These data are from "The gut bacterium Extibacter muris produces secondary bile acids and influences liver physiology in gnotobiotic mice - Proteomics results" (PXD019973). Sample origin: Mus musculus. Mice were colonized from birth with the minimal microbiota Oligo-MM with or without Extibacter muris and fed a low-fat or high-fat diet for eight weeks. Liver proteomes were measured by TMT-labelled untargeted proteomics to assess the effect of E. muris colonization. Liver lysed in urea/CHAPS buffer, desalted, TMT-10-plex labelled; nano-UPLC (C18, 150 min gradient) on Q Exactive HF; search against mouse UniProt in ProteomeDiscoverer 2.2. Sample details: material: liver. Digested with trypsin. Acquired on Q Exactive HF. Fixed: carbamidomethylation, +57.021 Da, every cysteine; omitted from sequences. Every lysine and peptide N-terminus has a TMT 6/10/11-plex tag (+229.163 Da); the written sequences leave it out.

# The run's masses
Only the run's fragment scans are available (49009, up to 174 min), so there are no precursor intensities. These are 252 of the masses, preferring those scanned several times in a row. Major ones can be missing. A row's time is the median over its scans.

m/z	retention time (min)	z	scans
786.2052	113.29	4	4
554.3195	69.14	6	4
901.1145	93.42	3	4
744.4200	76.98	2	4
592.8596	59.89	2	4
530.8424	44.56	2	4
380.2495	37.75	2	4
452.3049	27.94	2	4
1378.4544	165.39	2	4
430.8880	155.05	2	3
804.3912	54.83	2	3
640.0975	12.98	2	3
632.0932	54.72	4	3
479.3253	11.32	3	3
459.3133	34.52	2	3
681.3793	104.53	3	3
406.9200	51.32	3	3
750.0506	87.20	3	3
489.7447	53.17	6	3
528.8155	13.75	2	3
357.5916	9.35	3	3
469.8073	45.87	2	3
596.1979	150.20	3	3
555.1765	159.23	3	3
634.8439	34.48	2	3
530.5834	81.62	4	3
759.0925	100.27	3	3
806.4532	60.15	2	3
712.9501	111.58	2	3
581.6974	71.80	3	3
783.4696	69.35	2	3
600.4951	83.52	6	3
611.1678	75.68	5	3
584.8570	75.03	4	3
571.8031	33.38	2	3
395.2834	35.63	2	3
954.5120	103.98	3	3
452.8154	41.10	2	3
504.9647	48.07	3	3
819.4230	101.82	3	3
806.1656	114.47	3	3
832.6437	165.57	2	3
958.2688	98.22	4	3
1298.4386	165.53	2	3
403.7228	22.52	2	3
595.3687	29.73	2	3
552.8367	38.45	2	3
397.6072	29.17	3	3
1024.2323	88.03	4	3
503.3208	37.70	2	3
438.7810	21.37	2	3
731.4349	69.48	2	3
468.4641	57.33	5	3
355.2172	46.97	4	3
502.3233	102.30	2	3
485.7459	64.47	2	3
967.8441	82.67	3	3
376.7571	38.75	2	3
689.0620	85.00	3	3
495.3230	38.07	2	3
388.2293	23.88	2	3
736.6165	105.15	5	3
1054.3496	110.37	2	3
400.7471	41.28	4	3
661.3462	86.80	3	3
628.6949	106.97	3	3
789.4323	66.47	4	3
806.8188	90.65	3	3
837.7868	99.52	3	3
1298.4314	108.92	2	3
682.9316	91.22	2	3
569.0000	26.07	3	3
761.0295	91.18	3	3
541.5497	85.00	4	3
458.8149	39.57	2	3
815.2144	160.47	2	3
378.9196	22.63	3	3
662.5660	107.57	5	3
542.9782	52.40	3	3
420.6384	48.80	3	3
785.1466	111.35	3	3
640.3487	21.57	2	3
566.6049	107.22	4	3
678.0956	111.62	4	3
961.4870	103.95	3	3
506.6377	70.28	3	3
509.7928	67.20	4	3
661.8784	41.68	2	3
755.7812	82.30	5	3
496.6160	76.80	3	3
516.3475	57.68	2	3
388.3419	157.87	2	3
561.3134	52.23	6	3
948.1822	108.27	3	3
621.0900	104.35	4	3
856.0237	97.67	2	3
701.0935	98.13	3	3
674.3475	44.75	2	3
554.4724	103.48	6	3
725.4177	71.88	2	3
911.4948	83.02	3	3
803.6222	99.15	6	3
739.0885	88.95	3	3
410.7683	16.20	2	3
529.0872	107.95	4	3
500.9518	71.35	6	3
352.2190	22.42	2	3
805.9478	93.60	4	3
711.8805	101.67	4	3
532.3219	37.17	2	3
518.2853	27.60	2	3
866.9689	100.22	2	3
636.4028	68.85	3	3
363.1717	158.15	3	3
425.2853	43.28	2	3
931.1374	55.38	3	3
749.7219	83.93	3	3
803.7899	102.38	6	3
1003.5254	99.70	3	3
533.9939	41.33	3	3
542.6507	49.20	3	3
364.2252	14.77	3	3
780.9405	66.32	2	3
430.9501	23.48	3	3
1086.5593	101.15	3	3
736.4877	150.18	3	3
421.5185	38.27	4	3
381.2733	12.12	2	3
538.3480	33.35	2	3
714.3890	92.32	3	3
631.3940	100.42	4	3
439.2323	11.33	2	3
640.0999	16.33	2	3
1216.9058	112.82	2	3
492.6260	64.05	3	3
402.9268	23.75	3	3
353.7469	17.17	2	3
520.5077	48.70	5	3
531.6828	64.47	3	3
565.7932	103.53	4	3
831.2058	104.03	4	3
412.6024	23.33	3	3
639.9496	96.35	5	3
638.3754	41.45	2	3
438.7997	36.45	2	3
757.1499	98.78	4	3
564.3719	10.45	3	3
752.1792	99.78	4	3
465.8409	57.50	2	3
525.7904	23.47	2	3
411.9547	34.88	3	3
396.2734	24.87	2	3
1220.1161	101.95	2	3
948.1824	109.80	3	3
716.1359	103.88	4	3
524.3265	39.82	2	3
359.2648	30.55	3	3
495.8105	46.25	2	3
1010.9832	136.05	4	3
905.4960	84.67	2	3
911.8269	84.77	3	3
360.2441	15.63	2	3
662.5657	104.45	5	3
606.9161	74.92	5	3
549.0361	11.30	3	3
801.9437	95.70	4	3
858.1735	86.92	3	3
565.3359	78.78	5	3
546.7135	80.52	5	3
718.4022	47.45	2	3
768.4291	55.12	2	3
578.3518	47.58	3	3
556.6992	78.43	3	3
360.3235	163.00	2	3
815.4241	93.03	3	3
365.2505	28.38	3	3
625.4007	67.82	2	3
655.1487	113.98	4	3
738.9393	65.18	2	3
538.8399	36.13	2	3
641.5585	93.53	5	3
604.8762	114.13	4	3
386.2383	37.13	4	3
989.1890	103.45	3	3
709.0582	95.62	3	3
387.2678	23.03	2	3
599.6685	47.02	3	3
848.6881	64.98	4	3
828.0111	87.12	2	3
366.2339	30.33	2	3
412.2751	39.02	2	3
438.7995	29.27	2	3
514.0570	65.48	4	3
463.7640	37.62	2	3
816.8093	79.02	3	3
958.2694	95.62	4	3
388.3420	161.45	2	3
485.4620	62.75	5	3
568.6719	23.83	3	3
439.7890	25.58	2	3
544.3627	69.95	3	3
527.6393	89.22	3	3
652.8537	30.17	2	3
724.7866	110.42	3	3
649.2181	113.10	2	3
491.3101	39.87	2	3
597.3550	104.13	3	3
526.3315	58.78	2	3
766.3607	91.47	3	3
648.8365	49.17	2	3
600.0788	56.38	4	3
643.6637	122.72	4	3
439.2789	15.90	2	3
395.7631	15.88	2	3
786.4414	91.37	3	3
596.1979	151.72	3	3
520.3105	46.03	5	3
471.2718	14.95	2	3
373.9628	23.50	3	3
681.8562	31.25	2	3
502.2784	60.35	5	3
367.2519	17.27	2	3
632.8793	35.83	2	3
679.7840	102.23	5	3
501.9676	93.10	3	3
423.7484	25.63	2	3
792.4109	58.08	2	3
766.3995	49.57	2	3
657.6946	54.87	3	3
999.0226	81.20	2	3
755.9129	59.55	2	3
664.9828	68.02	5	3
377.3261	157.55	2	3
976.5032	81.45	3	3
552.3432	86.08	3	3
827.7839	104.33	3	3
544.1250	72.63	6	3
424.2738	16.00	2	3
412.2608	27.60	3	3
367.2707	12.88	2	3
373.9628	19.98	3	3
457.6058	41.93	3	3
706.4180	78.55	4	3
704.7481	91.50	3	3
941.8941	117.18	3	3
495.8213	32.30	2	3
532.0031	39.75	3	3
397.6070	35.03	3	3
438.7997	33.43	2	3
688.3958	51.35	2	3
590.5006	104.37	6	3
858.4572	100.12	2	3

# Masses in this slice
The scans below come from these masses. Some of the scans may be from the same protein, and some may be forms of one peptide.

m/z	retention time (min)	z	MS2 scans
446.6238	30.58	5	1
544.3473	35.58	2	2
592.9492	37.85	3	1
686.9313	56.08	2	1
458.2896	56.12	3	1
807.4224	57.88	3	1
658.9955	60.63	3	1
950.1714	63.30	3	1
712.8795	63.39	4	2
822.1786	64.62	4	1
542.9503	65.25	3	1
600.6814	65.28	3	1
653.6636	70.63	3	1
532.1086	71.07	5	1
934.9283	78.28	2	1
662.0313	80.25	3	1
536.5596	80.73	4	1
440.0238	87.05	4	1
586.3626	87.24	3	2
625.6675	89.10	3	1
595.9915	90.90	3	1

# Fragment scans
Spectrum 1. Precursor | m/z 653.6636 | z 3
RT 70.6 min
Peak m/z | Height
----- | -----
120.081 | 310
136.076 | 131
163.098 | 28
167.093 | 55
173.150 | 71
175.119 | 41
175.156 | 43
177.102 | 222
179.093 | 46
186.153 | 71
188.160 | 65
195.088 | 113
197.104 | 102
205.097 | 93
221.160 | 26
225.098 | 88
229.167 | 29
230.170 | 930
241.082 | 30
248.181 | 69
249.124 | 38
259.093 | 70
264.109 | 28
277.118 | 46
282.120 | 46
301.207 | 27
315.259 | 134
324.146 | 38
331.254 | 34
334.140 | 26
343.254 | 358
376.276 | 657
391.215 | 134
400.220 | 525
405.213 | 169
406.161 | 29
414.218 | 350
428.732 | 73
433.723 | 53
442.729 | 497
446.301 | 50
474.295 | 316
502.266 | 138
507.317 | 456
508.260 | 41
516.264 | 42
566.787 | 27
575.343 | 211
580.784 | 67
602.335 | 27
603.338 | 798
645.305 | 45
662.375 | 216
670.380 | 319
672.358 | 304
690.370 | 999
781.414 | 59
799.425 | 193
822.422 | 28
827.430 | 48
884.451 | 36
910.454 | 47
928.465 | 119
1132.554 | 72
Fragment annotation:
| m/z | ion |
|---|---|
| 690.37 | b4 |
| 230.17 | intact tag |
| 603.34 | b3 |
| 376.28 | y1 |
| 442.73 | b6^2 |
| 507.32 | y2 |
| 343.25 | b1 |
| 414.22 | b5^2 |
| 670.38 | y3 |
| 474.30 | b2 |
| 120.08 | Imm-F |
| 672.36 | b4-18 |
| 177.10 | GF-28 internal |
| 662.38 | a4 |
| 575.34 | a3 |
| 799.43 | y4 |
| 405.21 | b5-18^2 |
| 315.26 | a1 |
| 136.08 | Imm-Y |
| 928.47 | y5 |
| 195.09 | HG internal |
| 197.10 | SH-28 internal |
| 205.10 | GF internal |
| 225.10 | SH internal |
| 1132.55 | y7 |
| 259.09 | EE internal |
| 580.78 | b8^2 |
| 781.41 | y4-18 |
| 167.09 | HG-28 internal |
| 433.72 | b6-18^2 |
| 446.30 | a2 |
| 827.43 | b5 |
| 910.45 | y5-18 |
| 282.12 | SHG internal |
| 277.12 | FE internal |
| 645.31 | b9^2 |
| 516.26 | b7^2 |
| 249.12 | FE-28 internal |
| 884.45 | b6 |
| 241.08 | EE-18 internal |
| 406.16 | FEE internal |
| 264.11 | SHG-18 internal |
| 566.79 | y7^2 |
| 334.14 | GFE internal |
Candidate: LMESHGFEEYMK (99%)

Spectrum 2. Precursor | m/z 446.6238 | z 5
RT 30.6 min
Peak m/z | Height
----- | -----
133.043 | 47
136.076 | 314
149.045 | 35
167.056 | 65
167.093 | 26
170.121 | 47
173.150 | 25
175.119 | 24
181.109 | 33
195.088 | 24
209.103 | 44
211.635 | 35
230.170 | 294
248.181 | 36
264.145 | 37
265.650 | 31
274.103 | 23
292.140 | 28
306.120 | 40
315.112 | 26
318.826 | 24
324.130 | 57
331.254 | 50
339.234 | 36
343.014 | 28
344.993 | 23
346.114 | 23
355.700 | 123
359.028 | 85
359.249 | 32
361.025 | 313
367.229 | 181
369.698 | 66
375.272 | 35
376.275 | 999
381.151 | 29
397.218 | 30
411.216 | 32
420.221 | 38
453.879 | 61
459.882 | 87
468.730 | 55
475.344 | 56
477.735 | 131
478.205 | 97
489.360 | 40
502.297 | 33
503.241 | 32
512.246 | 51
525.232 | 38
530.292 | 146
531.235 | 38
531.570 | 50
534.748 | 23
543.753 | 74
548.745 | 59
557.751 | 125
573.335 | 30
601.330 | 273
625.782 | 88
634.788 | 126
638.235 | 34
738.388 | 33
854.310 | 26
Fragment annotation:
| m/z | ion |
|---|---|
| 376.28 | y1 |
| 136.08 | Imm-Y |
| 230.17 | intact tag |
| 601.33 | b3 |
| 367.23 | b1 |
| 530.29 | b2 |
| 477.74 | b6^2 |
| 634.79 | b9^2 |
| 557.75 | b7^2 |
| 478.21 | PGHAD internal |
| 625.78 | b9-18^2 |
| 369.70 | b4^2 |
| 548.75 | b7-18^2 |
| 324.13 | HAD internal |
| 475.34 | y2 |
| 468.73 | b6-18^2 |
| 531.57 | b12^3 M+1 |
| 133.04 | Imm-C(cam) |
| 209.10 | AH internal |
| 420.22 | b5^2 |
| 531.24 | b12^3 |
| 339.23 | a1 |
| 181.11 | AH-28 internal |
| 502.30 | a2 |
| 738.39 | b4 |
| 411.22 | b5-18^2 |
| 359.25 | y1-17 |
| 265.65 | b2^2 |
| 573.34 | a3 |
| 381.15 | GHAD internal |
| 292.14 | PGH internal |
| 167.09 | GH-28 internal |
| 315.11 | CPG internal |
| 195.09 | GH internal |
| 318.83 | b6^3 |
Candidate: HYAHTDCPGHADYVK (99%)

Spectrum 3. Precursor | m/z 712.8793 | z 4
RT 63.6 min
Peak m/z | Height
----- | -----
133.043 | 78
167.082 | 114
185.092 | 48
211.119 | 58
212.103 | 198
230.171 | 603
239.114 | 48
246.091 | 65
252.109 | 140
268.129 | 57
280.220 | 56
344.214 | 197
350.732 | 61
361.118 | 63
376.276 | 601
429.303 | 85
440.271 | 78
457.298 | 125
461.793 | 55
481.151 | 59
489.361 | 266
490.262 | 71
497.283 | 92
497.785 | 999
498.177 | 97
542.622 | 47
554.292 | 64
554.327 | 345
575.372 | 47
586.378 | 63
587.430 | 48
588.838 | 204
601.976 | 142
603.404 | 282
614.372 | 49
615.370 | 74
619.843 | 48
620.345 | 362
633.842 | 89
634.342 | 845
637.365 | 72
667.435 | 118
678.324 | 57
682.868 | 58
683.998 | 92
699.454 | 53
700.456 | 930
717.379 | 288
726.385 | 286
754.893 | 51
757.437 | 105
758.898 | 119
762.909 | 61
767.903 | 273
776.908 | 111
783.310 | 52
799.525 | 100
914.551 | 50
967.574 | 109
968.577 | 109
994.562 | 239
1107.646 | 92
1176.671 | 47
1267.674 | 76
Fragment annotation:
| m/z | ion |
|---|---|
| 497.79 | b4^2 |
| 700.46 | y4 |
| 634.34 | b6^2 |
| 230.17 | intact tag |
| 376.28 | y1 |
| 554.33 | b5^2 |
| 717.38 | b8-18^2 |
| 726.39 | b8^2 |
| 603.40 | y3 |
| 767.90 | b9-18^2 |
| 489.36 | y2 |
| 994.56 | b4 |
| 212.10 | PN internal |
| 601.98 | b11^3 |
| 252.11 | HN internal |
| 167.08 | PS-18 internal |
| 776.91 | b9^2 |
| 799.53 | y5 |
| 498.18 | HNMD internal |
| 684.00 | b13^3 |
| 1107.65 | b5 |
| 133.04 | Imm-C(cam) |
| 440.27 | b3^2 |
| 1267.67 | b6 |
| 246.09 | NM internal |
| 586.38 | y3-17 |
| 361.12 | NMD internal |
| 350.73 | y4^2 |
| 211.12 | TH-28 internal |
| 682.87 | b7^2 |
| 914.55 | y6 |
| 587.43 | b1 |
| 239.11 | TH internal |
| 185.09 | PS internal |
Candidate: KYEDICPSTHNMDVPNIK (99%)

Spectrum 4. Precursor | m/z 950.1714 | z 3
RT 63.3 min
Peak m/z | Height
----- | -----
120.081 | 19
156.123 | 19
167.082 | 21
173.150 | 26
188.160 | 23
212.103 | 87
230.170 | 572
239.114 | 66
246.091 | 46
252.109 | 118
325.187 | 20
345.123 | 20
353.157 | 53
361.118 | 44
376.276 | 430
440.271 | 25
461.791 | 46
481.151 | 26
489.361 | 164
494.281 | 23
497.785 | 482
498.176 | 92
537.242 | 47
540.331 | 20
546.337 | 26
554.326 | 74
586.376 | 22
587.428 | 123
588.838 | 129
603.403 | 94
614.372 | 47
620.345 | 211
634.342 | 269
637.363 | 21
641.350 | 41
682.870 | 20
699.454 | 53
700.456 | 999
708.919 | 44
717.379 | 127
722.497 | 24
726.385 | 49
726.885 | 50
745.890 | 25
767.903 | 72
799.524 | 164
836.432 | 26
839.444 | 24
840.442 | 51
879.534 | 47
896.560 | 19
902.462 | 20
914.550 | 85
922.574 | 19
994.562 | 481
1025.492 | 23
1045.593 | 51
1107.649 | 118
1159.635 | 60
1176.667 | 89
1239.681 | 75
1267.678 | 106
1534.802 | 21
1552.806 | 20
Same neutral mass as scan 3, at another charge and at about the same time. Recurring here: that scan's b7^2, b8^2, y1, y2, y3, y4, y5 and y6.
Fragment annotation:
| m/z | ion |
|---|---|
| 700.46 | y4 |
| 230.17 | intact tag |
| 497.79 | b4^2 |
| 994.56 | b4 |
| 376.28 | y1 |
| 634.34 | b6^2 |
| 799.52 | y5 |
| 489.36 | y2 |
| 717.38 | b8-18^2 |
| 587.43 | b1 |
| 252.11 | HN internal |
| 1107.65 | b5 |
| 1267.68 | b6 |
| 603.40 | y3 |
| 498.18 | HNMD internal |
| 212.10 | PN internal |
| 914.55 | y6 |
| 1239.68 | a6 |
| 554.33 | b5^2 |
| 767.90 | b9-18^2 |
| 239.11 | TH internal |
| 1159.64 | y8 |
| 353.16 | THN internal |
| 1045.59 | y7 |
| 726.89 | b8^2 M+1 |
| 726.39 | b8^2 |
| 537.24 | PSTHN internal |
| 879.53 | b3 |
| 246.09 | NM internal |
| 361.12 | NMD internal |
| 836.43 | b10-18^2 |
| 440.27 | b3^2 |
| 722.50 | a2 |
| 1025.49 | b13^2 |
| 586.38 | y3-17 |
| 1534.80 | b9-18 |
| 682.87 | b7^2 |
| 325.19 | PNI internal |
| 902.46 | b11^2 |
| 1552.81 | b9 |
| 345.12 | CPS internal |
Candidate: KYEDICPSTHNMDVPNIK (99%)

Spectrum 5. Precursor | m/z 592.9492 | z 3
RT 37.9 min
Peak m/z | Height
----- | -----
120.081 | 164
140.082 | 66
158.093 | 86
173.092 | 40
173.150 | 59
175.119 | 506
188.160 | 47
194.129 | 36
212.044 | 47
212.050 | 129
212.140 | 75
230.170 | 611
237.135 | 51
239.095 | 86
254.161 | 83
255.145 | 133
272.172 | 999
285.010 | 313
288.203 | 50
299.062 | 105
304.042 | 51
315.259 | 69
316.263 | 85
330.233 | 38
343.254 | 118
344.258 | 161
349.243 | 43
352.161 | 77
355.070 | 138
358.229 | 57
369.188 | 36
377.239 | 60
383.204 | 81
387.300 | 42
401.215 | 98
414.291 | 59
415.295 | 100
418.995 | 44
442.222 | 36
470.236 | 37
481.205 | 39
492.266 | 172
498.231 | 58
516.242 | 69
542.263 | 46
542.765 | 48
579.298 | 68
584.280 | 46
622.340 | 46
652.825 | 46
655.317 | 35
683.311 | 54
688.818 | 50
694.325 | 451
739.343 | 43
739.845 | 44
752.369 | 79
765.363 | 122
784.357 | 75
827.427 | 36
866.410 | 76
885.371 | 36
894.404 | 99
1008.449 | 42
Fragment annotation:
| m/z | ion |
|---|---|
| 272.17 | y2 |
| 230.17 | intact tag |
| 175.12 | y1 |
| 694.33 | b4 |
| 492.27 | b2 |
| 120.08 | Imm-F |
| 255.15 | y2-17 |
| 765.36 | b5 |
| 894.40 | b6 |
| 401.22 | y3 |
| 158.09 | y1-17 |
| 254.16 | y2-18 |
| 383.20 | y3-18 |
| 752.37 | y6-17 |
| 866.41 | y7-17 |
| 516.24 | y4 |
| 579.30 | b3 |
| 377.24 | b1 |
| 498.23 | y4-18 |
| 688.82 | b10^2 |
| 542.77 | y9^2 M+1 |
| 542.26 | y9^2 |
| 349.24 | a1 |
| 1008.45 | b7 |
| 369.19 | PRD internal |
| 442.22 | y7^2 |
| 655.32 | y5-17 |
Candidate: FDSDAENPRDEPR (99%)

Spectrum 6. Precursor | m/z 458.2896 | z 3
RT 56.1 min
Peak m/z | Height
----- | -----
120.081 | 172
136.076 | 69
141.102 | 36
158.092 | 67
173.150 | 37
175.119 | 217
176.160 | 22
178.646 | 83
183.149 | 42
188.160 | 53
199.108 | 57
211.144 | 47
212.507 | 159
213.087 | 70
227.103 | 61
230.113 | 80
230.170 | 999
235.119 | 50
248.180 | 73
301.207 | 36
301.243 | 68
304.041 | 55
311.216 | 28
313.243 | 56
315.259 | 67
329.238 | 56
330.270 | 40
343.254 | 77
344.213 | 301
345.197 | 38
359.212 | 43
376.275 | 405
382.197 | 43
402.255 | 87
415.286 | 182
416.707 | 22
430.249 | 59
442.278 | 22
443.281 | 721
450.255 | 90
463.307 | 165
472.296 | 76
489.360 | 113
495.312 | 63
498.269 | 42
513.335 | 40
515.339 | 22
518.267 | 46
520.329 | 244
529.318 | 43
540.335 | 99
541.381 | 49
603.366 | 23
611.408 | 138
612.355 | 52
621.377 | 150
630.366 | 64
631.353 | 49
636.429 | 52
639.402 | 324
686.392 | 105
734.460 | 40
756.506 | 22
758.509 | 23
Fragment annotation:
| m/z | ion |
|---|---|
| 230.17 | intact tag |
| 443.28 | b2 |
| 376.28 | y1 |
| 639.40 | b4 |
| 344.21 | b1 |
| 520.33 | y3 |
| 415.29 | a2 |
| 463.31 | y2 |
| 621.38 | y4 |
| 611.41 | a4 |
| 540.34 | b3 |
| 734.46 | y5 |
| 603.37 | y4-18 |
Candidate: NVPVITGSK (99%)

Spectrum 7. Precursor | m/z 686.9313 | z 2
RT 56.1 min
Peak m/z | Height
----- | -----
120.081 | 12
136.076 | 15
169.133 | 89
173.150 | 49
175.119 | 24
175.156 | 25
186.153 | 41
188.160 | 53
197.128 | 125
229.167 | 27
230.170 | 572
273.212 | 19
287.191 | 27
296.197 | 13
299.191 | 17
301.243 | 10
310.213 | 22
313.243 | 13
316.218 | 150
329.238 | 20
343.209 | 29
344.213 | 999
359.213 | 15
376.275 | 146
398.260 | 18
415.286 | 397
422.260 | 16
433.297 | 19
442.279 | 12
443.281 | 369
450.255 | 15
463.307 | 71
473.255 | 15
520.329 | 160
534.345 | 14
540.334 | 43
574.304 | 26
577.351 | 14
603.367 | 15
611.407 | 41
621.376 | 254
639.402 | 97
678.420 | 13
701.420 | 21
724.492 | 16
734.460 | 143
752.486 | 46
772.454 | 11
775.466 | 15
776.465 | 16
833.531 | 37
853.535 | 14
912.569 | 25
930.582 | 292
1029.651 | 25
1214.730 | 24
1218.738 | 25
The same neutral mass as scan 6, in a different charge state and at about the same time. Recurring here: that scan's b2, b3, b4, y1, y2, y3, y4 and y5.
Fragment annotation:
| m/z | ion |
|---|---|
| 344.21 | b1 |
| 230.17 | intact tag |
| 415.29 | a2 |
| 443.28 | b2 |
| 930.58 | y7 |
| 621.38 | y4 |
| 520.33 | y3 |
| 316.22 | a1 |
| 376.28 | y1 |
| 734.46 | y5 |
| 197.13 | VP internal |
| 639.40 | b4 |
| 169.13 | VP-28 internal |
| 463.31 | y2 |
| 752.49 | b5 |
| 540.33 | b3 |
| 611.41 | a4 |
| 833.53 | y6 |
| 1029.65 | y8 |
| 912.57 | y7-18 |
| 310.21 | PVI internal |
| 724.49 | a5 |
| 603.37 | y4-18 |
| 853.54 | b6 |
| 678.42 | p-17^2 |
| 296.20 | VPV internal |
Candidate: NVPVITGSK (99%)

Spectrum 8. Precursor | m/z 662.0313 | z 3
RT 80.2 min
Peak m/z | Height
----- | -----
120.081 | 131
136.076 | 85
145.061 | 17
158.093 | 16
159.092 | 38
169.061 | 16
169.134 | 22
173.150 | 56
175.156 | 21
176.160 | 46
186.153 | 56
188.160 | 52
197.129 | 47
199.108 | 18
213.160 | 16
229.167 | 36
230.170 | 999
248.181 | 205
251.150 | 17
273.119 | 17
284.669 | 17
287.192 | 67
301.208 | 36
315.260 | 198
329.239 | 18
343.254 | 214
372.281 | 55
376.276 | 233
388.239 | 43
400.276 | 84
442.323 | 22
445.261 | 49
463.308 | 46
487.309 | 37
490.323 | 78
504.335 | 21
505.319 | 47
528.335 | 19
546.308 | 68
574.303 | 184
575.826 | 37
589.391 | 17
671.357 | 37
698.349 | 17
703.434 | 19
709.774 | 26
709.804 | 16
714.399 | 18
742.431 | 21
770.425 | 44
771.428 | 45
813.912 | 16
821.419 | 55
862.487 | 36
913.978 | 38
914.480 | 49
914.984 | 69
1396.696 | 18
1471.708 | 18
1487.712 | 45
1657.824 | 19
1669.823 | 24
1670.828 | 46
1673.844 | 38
Fragment annotation:
| m/z | ion |
|---|---|
| 230.17 | intact tag |
| 376.28 | y1 |
| 343.25 | b1 |
| 315.26 | a1 |
| 120.08 | Imm-F |
| 490.32 | b2 |
| 821.42 | y13^2 |
| 505.32 | y2 |
| 487.31 | y2-18 |
| 703.43 | b5 |
| 589.39 | b3 |
| 698.35 | y11^2 |
Candidate: IFVGGLNPEATEEK plus a sodium ion in place of a proton (+21.982 Da), site not determined (40%)

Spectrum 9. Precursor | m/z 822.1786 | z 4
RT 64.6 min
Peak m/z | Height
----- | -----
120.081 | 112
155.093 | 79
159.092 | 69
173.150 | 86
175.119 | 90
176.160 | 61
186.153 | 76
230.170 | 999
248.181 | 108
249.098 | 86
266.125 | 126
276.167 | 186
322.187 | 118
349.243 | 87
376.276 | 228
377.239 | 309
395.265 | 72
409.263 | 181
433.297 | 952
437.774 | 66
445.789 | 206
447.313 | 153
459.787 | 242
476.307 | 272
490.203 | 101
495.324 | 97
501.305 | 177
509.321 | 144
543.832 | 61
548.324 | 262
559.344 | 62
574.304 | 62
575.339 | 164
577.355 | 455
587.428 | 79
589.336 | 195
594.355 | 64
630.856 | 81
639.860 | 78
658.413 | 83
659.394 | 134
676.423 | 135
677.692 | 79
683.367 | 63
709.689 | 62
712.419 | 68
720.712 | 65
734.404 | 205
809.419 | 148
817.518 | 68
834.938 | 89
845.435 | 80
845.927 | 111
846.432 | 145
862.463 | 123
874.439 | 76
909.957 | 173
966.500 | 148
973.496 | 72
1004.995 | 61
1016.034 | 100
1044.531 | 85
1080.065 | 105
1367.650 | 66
Fragment annotation:
| m/z | ion |
|---|---|
| 230.17 | intact tag |
| 433.30 | y2 |
| 548.32 | y3 |
| 459.79 | b4^2 |
| 376.28 | y1 |
| 734.40 | y4 |
| 589.34 | b6^2 |
| 409.26 | b3^2 |
| 909.96 | b12^2 |
| 966.50 | b13^2 |
| 846.43 | b10^2 M+1 |
| 509.32 | b5^2 |
| 266.13 | QH internal |
| 862.46 | y5 |
| 120.08 | Imm-F |
| 845.93 | b10^2 |
| 1080.07 | b15^2 |
| 1016.03 | b14^2 |
| 630.86 | b7-18^2 |
| 845.44 | y5-17 |
| 587.43 | b1 |
| 639.86 | b7^2 |
| 874.44 | b11^2 |
| 973.50 | y6-17 |
| 159.09 | Imm-W |
| 817.52 | b3 |
Candidate: KTETVCTFQDGALVQHQQWDGK, carrying a sodium ion in place of a proton (+21.982 Da) at an undetermined site (90%)

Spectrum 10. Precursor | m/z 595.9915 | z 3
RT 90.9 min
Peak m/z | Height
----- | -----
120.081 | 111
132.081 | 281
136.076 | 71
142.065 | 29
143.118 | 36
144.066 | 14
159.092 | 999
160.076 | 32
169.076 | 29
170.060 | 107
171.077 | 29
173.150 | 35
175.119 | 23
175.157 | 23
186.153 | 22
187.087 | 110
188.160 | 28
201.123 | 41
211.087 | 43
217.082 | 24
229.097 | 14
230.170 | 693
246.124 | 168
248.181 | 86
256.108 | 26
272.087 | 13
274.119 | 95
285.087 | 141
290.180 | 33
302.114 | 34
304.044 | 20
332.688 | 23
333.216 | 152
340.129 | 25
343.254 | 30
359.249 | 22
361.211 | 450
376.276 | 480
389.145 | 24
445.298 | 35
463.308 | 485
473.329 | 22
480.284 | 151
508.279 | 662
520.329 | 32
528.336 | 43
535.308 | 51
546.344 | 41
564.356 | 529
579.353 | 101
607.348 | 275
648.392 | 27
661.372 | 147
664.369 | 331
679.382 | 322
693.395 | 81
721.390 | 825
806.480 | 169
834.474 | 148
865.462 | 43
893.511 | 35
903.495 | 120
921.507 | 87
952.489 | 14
Fragment annotation:
| m/z | ion |
|---|---|
| 159.09 | Imm-W |
| 721.39 | b5 |
| 230.17 | intact tag |
| 508.28 | b2 |
| 564.36 | y3 |
| 463.31 | y2 |
| 376.28 | y1 |
| 361.21 | b1 |
| 664.37 | b4 |
| 679.38 | y4 |
| 607.35 | b3 |
| 806.48 | a6 |
| 246.12 | SW-28 internal |
| 333.22 | a1 |
| 480.28 | a2 |
| 834.47 | b6 |
| 661.37 | y4-18 |
| 903.50 | b7-18 |
| 120.08 | Imm-F |
| 579.35 | a3 |
| 274.12 | SW internal |
| 921.51 | b7 |
| 693.40 | a5 |
| 865.46 | y5 |
| 201.12 | LS internal |
| 546.34 | y3-18 |
| 893.51 | a7 |
| 445.30 | y2-18 |
| 302.11 | WD internal |
| 256.11 | SW-18 internal |
| 389.15 | SWD internal |
| 217.08 | DT internal |
| 359.25 | y1-17 |
| 952.49 | y6 |
Candidate: MFVGGLSWDTSK (99%)

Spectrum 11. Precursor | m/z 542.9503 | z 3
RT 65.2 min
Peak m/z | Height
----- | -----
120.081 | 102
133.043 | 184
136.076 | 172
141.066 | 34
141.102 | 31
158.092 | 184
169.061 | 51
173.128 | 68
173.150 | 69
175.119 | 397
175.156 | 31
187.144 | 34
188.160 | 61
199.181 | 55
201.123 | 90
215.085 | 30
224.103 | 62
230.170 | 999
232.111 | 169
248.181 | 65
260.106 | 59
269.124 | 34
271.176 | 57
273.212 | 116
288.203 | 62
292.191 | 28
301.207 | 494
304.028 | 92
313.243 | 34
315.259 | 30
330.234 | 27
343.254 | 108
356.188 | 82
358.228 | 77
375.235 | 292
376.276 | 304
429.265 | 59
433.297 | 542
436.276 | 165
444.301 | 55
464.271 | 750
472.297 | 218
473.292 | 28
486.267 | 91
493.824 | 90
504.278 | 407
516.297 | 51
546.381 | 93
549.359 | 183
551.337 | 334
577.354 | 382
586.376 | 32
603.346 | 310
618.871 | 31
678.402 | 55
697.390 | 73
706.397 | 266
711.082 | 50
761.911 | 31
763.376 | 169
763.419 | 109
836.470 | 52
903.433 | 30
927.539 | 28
Fragment annotation:
| m/z | ion |
|---|---|
| 230.17 | intact tag |
| 464.27 | b2 |
| 301.21 | b1 |
| 504.28 | y4 |
| 175.12 | y1 |
| 577.35 | b3 |
| 603.35 | y5 |
| 375.24 | y3 |
| 706.40 | b4 |
| 133.04 | Imm-C(cam) |
| 158.09 | y1-17 |
| 549.36 | a3 |
| 136.08 | Imm-Y |
| 232.11 | CV-28 internal |
| 763.38 | y6 |
| 436.28 | a2 |
| 273.21 | a1 |
| 763.42 | b5 |
| 486.27 | y4-18 |
| 201.12 | SL internal |
| 173.13 | SL-28 internal |
| 288.20 | y2 |
| 260.11 | CV internal |
| 271.18 | y2-17 |
| 678.40 | a4 |
| 903.43 | y8-18 |
Candidate: AYLEGTCVESLR (99%)

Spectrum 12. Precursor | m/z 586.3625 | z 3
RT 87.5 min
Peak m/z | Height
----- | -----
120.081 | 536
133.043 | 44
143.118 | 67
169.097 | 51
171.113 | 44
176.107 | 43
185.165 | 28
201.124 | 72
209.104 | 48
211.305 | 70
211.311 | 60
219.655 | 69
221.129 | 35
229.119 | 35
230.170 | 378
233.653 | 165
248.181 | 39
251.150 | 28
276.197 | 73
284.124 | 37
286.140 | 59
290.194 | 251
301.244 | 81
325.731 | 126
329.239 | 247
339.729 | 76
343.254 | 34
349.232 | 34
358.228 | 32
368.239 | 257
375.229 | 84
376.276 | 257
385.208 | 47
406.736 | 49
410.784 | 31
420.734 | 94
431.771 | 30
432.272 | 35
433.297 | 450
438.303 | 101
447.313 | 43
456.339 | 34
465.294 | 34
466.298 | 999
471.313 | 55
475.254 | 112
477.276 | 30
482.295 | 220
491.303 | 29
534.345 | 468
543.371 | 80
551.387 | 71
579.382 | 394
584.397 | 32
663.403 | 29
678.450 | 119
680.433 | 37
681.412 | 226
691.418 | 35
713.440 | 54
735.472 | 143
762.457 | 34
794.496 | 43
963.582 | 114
Fragment annotation:
| m/z | ion |
|---|---|
| 466.30 | b2 |
| 120.08 | Imm-F |
| 534.35 | y3 |
| 433.30 | y2 |
| 579.38 | b3 |
| 230.17 | intact tag |
| 376.28 | y1 |
| 368.24 | b5^2 |
| 290.19 | b3^2 |
| 329.24 | b1 |
| 681.41 | y4 |
| 482.30 | b7^2 |
| 233.65 | b2^2 |
| 735.47 | b5 |
| 678.45 | b4 |
| 963.58 | b7 |
| 438.30 | a2 |
| 301.24 | a1 |
| 339.73 | b4^2 |
| 201.12 | ID-28 internal |
| 551.39 | a3 |
| 143.12 | GI-28 internal |
| 286.14 | GID internal |
| 385.21 | VGID internal |
| 171.11 | GI internal |
| 794.50 | y5 |
| 229.12 | ID internal |
| 663.40 | y4-18 |
| 251.15 | HL internal |
Candidate: VHLVGIDIFTGK (99%)
Further peaks fit a co-eluting peptide: LLSHCLLVTLASHHPADFTPAVHASLDK, 6+, precursor 585.66. Ions: b2 456.34, y2 491.30, b3 543.37, b4 680.43, y4 691.42, y5 762.46

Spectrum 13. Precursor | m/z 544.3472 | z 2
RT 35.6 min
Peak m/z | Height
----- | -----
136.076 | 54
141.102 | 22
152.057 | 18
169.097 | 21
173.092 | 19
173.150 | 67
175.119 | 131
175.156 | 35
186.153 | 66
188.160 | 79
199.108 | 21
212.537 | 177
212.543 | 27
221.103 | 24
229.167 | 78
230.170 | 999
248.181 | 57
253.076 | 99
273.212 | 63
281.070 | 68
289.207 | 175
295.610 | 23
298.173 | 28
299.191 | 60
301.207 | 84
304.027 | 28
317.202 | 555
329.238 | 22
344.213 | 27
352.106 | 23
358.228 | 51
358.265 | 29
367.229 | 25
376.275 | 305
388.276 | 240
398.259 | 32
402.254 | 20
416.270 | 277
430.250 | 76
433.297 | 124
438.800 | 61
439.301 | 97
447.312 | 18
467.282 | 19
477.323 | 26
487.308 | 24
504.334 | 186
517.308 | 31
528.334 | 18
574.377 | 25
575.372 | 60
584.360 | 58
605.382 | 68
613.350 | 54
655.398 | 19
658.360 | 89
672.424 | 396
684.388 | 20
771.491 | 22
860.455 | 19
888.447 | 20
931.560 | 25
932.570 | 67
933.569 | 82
Fragment annotation:
| m/z | ion |
|---|---|
| 230.17 | intact tag |
| 317.20 | b1 |
| 672.42 | y5 |
| 376.28 | y1 |
| 416.27 | b2 |
| 388.28 | a2 |
| 504.33 | y3 |
| 289.21 | a1 |
| 433.30 | y2 |
| 575.37 | y4 |
| 584.36 | b4 |
| 398.26 | b2-18 |
| 358.27 | y1-18 |
| 487.31 | y3-17 |
| 141.10 | PA-28 internal |
| 771.49 | y6 |
| 169.10 | PA internal |
| 655.40 | b5 |
Candidate: SVPAAGK (99%)

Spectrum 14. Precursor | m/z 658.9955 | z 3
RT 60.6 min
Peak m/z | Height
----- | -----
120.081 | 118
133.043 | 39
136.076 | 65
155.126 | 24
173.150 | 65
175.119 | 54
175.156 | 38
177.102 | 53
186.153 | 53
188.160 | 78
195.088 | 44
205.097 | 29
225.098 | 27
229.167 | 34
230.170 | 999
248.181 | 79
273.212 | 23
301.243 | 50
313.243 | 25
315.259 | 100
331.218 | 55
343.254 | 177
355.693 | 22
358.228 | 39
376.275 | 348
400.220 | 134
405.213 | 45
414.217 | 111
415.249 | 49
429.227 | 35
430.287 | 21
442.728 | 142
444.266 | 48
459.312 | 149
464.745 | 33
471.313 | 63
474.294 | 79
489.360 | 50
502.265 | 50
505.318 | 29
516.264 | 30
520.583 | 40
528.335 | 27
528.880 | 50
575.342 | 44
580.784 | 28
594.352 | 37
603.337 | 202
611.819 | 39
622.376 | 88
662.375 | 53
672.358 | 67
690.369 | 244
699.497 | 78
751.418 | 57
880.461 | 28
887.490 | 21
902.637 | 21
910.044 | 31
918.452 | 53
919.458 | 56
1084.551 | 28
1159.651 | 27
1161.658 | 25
Relative to scan 1, the neutral mass is about 16.00 Da heavier. The peaks in common include scan 1's b2, b3, b4, b5^2, b6^2, b7^2, b8^2 and y1.
Fragment annotation:
| m/z | ion |
|---|---|
| 230.17 | intact tag |
| 376.28 | y1 |
| 690.37 | b4 |
| 603.34 | b3 |
| 343.25 | b1 |
| 459.31 | y2-64 |
| 442.73 | b6^2 |
| 120.08 | Imm-F |
| 414.22 | b5^2 |
| 315.26 | a1 |
| 622.38 | y3-64 |
| 474.29 | b2 |
| 672.36 | b4-18 |
| 136.08 | Imm-Y |
| 751.42 | y4-64 |
| 662.38 | a4 |
| 405.21 | b5-18^2 |
| 575.34 | a3 |
| 516.26 | b7^2 |
| 1084.55 | y7-64 |
| 580.78 | b8^2 |
| 880.46 | y5-64 |
Candidate: LMESHGFEEYM[+15.9949]K (99%)

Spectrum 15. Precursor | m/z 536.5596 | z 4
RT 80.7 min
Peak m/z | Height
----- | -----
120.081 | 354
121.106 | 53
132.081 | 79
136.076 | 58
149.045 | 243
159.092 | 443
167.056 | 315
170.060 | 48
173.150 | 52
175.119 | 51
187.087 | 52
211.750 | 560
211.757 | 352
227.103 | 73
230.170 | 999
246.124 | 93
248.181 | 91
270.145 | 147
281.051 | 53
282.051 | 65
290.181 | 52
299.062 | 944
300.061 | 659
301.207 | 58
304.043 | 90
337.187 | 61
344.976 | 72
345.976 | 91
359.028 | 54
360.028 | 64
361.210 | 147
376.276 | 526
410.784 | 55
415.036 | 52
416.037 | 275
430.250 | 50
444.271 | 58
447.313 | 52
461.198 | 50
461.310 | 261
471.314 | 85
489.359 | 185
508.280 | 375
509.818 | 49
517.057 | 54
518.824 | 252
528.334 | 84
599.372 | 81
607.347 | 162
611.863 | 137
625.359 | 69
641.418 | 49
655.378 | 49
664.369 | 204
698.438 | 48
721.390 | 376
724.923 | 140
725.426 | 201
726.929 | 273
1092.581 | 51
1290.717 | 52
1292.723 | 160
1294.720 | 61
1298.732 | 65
Compared with scan 10, this peptide measures about 357.26 Da heavier. Recurring here: scan 10's b1, b2, b3, b4, b5 and y1.
Fragment annotation:
| m/z | ion |
|---|---|
| 230.17 | intact tag |
| 376.28 | y1 |
| 159.09 | Imm-W |
| 721.39 | b5 |
| 508.28 | b2 |
| 120.08 | Imm-F |
| 461.31 | y4^2 |
| 518.82 | y5^2 |
| 664.37 | b4 |
| 607.35 | b3 |
| 1292.72 | y7-17 |
| 361.21 | b1 |
| 611.86 | y6^2 |
| 410.78 | y3^2 |
| 509.82 | y5-18^2 |
| 655.38 | y7^2 |
Candidate: MFVGGLSWDTSKK (99%)

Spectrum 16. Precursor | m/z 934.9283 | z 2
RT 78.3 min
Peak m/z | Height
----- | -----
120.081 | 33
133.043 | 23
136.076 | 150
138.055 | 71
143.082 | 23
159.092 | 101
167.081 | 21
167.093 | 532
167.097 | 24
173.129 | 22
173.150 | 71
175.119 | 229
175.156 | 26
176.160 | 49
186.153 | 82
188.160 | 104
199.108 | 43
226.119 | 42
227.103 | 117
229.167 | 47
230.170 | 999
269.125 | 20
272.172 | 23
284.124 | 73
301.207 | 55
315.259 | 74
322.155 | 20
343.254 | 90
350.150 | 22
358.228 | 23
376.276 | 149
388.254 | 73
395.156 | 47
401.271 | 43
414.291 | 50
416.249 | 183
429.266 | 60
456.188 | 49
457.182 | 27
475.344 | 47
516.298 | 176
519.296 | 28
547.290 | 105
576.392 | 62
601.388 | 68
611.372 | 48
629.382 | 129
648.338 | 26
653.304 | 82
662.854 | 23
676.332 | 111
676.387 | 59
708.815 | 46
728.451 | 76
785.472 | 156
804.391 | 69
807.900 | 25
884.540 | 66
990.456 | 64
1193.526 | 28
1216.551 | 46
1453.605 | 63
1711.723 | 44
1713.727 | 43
Fragment annotation:
| m/z | ion |
|---|---|
| 230.17 | intact tag |
| 175.12 | y1 |
| 416.25 | b1 |
| 136.08 | Imm-Y |
| 676.33 | b3 |
| 547.29 | b2 |
| 159.09 | Imm-W |
| 653.30 | y4 |
| 284.12 | EGP internal |
| 388.25 | a1 |
| 804.39 | b4 |
| 990.46 | b6 |
| 1453.61 | y11 |
| 1216.55 | b8 |
| 519.30 | a2 |
| 1193.53 | y9 |
| 648.34 | a3 |
Candidate: WMEQEGPEYWER (99%)

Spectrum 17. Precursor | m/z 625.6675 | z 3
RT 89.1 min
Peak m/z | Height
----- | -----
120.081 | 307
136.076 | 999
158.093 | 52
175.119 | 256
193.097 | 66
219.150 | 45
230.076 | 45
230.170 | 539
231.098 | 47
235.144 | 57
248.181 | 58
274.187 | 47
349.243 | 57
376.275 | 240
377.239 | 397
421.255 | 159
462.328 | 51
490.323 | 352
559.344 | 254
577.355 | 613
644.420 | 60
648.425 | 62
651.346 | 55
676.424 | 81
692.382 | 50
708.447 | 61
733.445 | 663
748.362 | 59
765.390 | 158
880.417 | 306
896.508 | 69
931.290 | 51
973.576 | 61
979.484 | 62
Fragment annotation:
| m/z | ion |
|---|---|
| 136.08 | Imm-Y |
| 733.45 | b5 |
| 577.36 | b3 |
| 230.17 | intact tag |
| 377.24 | b1 |
| 490.32 | b2 |
| 120.08 | Imm-F |
| 880.42 | y7 |
| 175.12 | y1 |
| 559.34 | b3-18 |
| 421.26 | y3 |
| 765.39 | y6 |
| 676.42 | b4 |
| 896.51 | b6 |
| 648.43 | a4 |
| 979.48 | y8 |
| 748.36 | y6-17 |
| 349.24 | a1 |
| 651.35 | y5 |
| 158.09 | y1-17 |
| 462.33 | a2 |
| 231.10 | TE internal |
| 274.19 | y2 |
| 230.08 | DN internal |
Candidate: FISVGYVDNTEFVR (98%)

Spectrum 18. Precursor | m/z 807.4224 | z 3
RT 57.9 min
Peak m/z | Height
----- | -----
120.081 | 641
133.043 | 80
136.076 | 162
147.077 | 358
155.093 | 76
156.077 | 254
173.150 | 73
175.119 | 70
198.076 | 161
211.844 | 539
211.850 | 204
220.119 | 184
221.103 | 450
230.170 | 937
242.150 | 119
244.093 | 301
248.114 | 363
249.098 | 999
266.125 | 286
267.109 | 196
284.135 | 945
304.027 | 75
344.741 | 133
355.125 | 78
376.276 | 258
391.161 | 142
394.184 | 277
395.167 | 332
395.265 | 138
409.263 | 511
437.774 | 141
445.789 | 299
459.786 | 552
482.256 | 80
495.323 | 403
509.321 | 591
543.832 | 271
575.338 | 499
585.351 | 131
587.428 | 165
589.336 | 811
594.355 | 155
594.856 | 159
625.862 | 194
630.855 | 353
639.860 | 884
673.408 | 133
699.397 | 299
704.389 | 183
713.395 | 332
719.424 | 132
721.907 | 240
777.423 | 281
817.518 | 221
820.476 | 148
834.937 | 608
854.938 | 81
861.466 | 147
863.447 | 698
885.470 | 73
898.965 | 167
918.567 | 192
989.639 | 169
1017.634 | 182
Against scan 9, the neutral mass is about 865.44 Da lighter. Recurring here: scan 9's b1, b3, b3^2, b4^2, b5^2, b6^2 and b7^2.
Fragment annotation:
| m/z | ion |
|---|---|
| 284.14 | y2 |
| 230.17 | intact tag |
| 639.86 | b7^2 |
| 589.34 | b6^2 |
| 863.45 | b11^2 |
| 120.08 | Imm-F |
| 834.94 | b10^2 |
| 509.32 | b5^2 |
| 459.79 | b4^2 |
| 409.26 | b3^2 |
| 147.08 | y1 |
| 630.86 | b7-18^2 |
| 395.17 | y3-17 |
| 713.40 | b8^2 |
| 244.09 | QD internal |
| 266.13 | y2-18 |
| 777.42 | b9^2 |
| 394.18 | y3-18 |
| 817.52 | b3 |
| 267.11 | y2-17 |
| 918.57 | b4 |
| 704.39 | b8-18^2 |
| 1017.63 | b5 |
| 989.64 | a5 |
| 898.97 | b12^2 |
| 587.43 | b1 |
| 391.16 | FQD internal |
| 344.74 | b2^2 |
| 242.15 | GAL internal |
| 854.94 | b11-17^2 |
| 133.04 | Imm-C(cam) |
Candidate: KTETVCTFQDGALVQHQ (99%)

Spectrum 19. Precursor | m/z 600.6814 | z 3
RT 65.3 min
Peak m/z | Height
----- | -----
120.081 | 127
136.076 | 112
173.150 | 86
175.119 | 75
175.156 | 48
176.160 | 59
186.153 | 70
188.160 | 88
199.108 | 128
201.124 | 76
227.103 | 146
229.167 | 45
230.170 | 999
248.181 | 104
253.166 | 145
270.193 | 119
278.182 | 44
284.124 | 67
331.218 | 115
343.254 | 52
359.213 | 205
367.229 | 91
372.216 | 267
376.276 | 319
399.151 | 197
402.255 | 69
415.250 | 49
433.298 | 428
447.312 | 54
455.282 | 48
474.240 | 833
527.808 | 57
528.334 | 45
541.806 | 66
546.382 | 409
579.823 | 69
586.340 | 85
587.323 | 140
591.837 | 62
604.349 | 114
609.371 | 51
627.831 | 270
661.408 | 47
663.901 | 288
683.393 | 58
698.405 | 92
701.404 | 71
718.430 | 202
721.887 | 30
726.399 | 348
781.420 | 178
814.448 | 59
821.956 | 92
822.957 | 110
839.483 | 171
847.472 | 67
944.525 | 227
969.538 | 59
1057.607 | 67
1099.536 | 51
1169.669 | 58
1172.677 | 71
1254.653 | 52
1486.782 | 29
Fragment annotation:
| m/z | ion |
|---|---|
| 230.17 | intact tag |
| 474.24 | b2 |
| 433.30 | y2 |
| 546.38 | y3 |
| 726.40 | b4-17 |
| 376.28 | y1 |
| 663.90 | y10^2 |
| 627.83 | b9^2 |
| 372.22 | b4^2 |
| 944.53 | y7 |
| 359.21 | b1 |
| 718.43 | y5 |
| 399.15 | PEGD internal |
| 839.48 | b5-17 |
| 227.10 | PE internal |
| 587.32 | b3 |
| 199.11 | PE-28 internal |
| 270.19 | LR internal |
| 331.22 | a1 |
| 701.40 | y5-17 |
| 284.12 | PEG internal |
| 847.47 | y6 |
| 1057.61 | y8 |
| 541.81 | b7^2 |
| 1254.65 | b9 |
| 661.41 | y4 |
Candidate: EDLRLPEGDLGK (99%)

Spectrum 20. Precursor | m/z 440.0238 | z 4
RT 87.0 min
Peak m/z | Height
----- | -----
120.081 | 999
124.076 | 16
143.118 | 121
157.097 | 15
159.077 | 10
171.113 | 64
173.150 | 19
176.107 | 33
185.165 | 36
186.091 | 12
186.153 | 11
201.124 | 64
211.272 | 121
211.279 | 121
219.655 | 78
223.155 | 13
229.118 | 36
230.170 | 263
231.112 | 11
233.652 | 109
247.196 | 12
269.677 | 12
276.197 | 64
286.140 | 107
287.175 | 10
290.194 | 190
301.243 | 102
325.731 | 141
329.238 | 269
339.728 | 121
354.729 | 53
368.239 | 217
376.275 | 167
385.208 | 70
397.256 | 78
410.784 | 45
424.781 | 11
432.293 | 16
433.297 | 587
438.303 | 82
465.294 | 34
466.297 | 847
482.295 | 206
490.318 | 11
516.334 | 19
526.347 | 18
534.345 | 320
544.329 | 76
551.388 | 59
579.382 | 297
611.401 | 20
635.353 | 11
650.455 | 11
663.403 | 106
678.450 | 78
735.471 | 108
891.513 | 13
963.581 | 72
The same neutral mass as scan 12, at another charge and at about the same time. Recurring here: scan 12's b4^2, b5, b5^2, b7, b7^2, y1, y2 and y3.
Fragment annotation:
| m/z | ion |
|---|---|
| 120.08 | Imm-F |
| 466.30 | b2 |
| 433.30 | y2 |
| 534.35 | y3 |
| 579.38 | b3 |
| 329.24 | b1 |
| 230.17 | intact tag |
| 368.24 | b5^2 |
| 482.30 | b7^2 |
| 290.19 | b3^2 |
| 376.28 | y1 |
| 339.73 | b4^2 |
| 143.12 | GI-28 internal |
| 233.65 | b2^2 |
| 735.47 | b5 |
| 286.14 | GID internal |
| 663.40 | y4-18 |
| 301.24 | a1 |
| 438.30 | a2 |
| 678.45 | b4 |
| 963.58 | b7 |
| 385.21 | VGID internal |
| 171.11 | GI internal |
| 201.12 | ID-28 internal |
| 551.39 | a3 |
| 229.12 | ID internal |
| 516.33 | y3-18 |
| 157.10 | VG internal |
| 891.51 | y6-18 |
| 424.78 | b6^2 |
| 650.46 | a4 |
| 159.08 | TG internal |
Candidate: VHLVGIDIFTGK (99%)

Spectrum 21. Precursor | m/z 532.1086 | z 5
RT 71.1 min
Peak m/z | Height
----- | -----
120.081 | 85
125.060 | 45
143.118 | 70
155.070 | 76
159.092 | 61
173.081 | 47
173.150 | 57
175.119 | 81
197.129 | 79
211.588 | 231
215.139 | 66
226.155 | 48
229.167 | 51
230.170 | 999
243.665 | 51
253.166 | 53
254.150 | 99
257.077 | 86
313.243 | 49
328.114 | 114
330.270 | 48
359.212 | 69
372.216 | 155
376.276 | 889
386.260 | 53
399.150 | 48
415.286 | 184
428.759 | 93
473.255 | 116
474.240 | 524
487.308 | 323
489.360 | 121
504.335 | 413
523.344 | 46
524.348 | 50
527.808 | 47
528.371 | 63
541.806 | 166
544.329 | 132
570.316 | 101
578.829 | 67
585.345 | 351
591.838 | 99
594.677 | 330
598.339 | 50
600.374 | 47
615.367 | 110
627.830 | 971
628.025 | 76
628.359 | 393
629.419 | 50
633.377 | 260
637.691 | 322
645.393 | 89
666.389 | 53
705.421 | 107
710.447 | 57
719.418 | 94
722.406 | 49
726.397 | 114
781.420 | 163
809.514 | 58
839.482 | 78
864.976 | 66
Against scan 19, this peptide measures about 856.48 Da heavier. Shared peaks include scan 19's b1, b2, b4^2, b7^2, b9^2 and y1.
Fragment annotation:
| m/z | ion |
|---|---|
| 230.17 | intact tag |
| 627.83 | b9^2 |
| 376.28 | y1 |
| 474.24 | b2 |
| 504.34 | y2 |
| 594.68 | b12^3 |
| 487.31 | y2-17 |
| 637.69 | b13^3 |
| 633.38 | y3 |
| 415.29 | GK internal |
| 541.81 | b7^2 |
| 372.22 | b4^2 |
| 544.33 | GKE internal |
| 726.40 | b4-17 |
| 615.37 | y3-18 |
| 570.32 | b8^2 |
| 428.76 | b5^2 |
| 645.39 | y7^2 |
| 839.48 | b5-17 |
| 359.21 | b1 |
| 528.37 | LGK internal |
| 399.15 | PEGD internal |
Candidate: EDLRLPEGDLGKEIEQK (99%)

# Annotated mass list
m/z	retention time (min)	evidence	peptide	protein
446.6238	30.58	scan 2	HYAHTDCPGHADYVK	Tufm
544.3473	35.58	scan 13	SVPAAGK	Tcof1
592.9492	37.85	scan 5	FDSDAENPRDEPR	H2-D1
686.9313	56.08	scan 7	NVPVITGSK	Phb1
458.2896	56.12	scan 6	NVPVITGSK	Phb1
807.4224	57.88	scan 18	KTETVCTFQDGALVQHQ	Fabp5
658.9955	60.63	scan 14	LMESHGFEEYM[+15.9949]K	Fabp5
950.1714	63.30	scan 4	KYEDICPSTHNMDVPNIK	Eif5a (or a close relative)
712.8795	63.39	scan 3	KYEDICPSTHNMDVPNIK	Eif5a (or a close relative)
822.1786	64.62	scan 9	KTETVCTFQDGALVQHQQWDGK with a sodium ion in place of a proton (+21.982 Da) (unlocalised)	Fabp5
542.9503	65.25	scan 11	AYLEGTCVESLR	a variant or close relative of H2-D1
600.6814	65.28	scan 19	EDLRLPEGDLGK	Eif5a
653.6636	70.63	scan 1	LMESHGFEEYMK	Fabp5
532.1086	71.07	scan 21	EDLRLPEGDLGKEIEQK	Eif5a
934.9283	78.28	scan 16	WMEQEGPEYWER	H2-D1 (or a close relative)
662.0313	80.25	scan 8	IFVGGLNPEATEEK with a sodium ion in place of a proton (+21.982 Da); the site is not settled (only a guess)	Hnrnpab, if the peptide is right
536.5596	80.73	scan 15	MFVGGLSWDTSKK	Hnrnpab
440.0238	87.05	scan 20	VHLVGIDIFTGK	Eif5a (or a close relative)
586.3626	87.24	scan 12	VHLVGIDIFTGK	Eif5a (or a close relative)
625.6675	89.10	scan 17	FISVGYVDNTEFVR	H2-D1
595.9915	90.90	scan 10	MFVGGLSWDTSK	Hnrnpab

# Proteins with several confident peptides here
- Scans 1, 9, 14 and 18: 3 peptides of Fatty acid-binding protein 5 (Fabp5, Q05816). These scans cover residues 13-24 and 82-103 of its 135 residues.
- Scans 3, 4, 12, 19, 20 and 21: 4 peptides of Eukaryotic translation initiation factor 5A-1 (Eif5a, P63242). These scans cover residues 56-85 and 110-126 of its 154 residues. 2 of the peptides could also come from a close relative.
- Scans 5, 11, 16 and 17: 4 peptides of H-2 class I histocompatibility antigen, D-K alpha chain (H2-D1, P14426) or of its close relatives.
- Scans 10 and 15: 2 peptides of Heterogeneous nuclear ribonucleoprotein A/B (Hnrnpab, Q99020). These scans cover residues 77-89 of its 285 residues. Scan 8 may belong here too.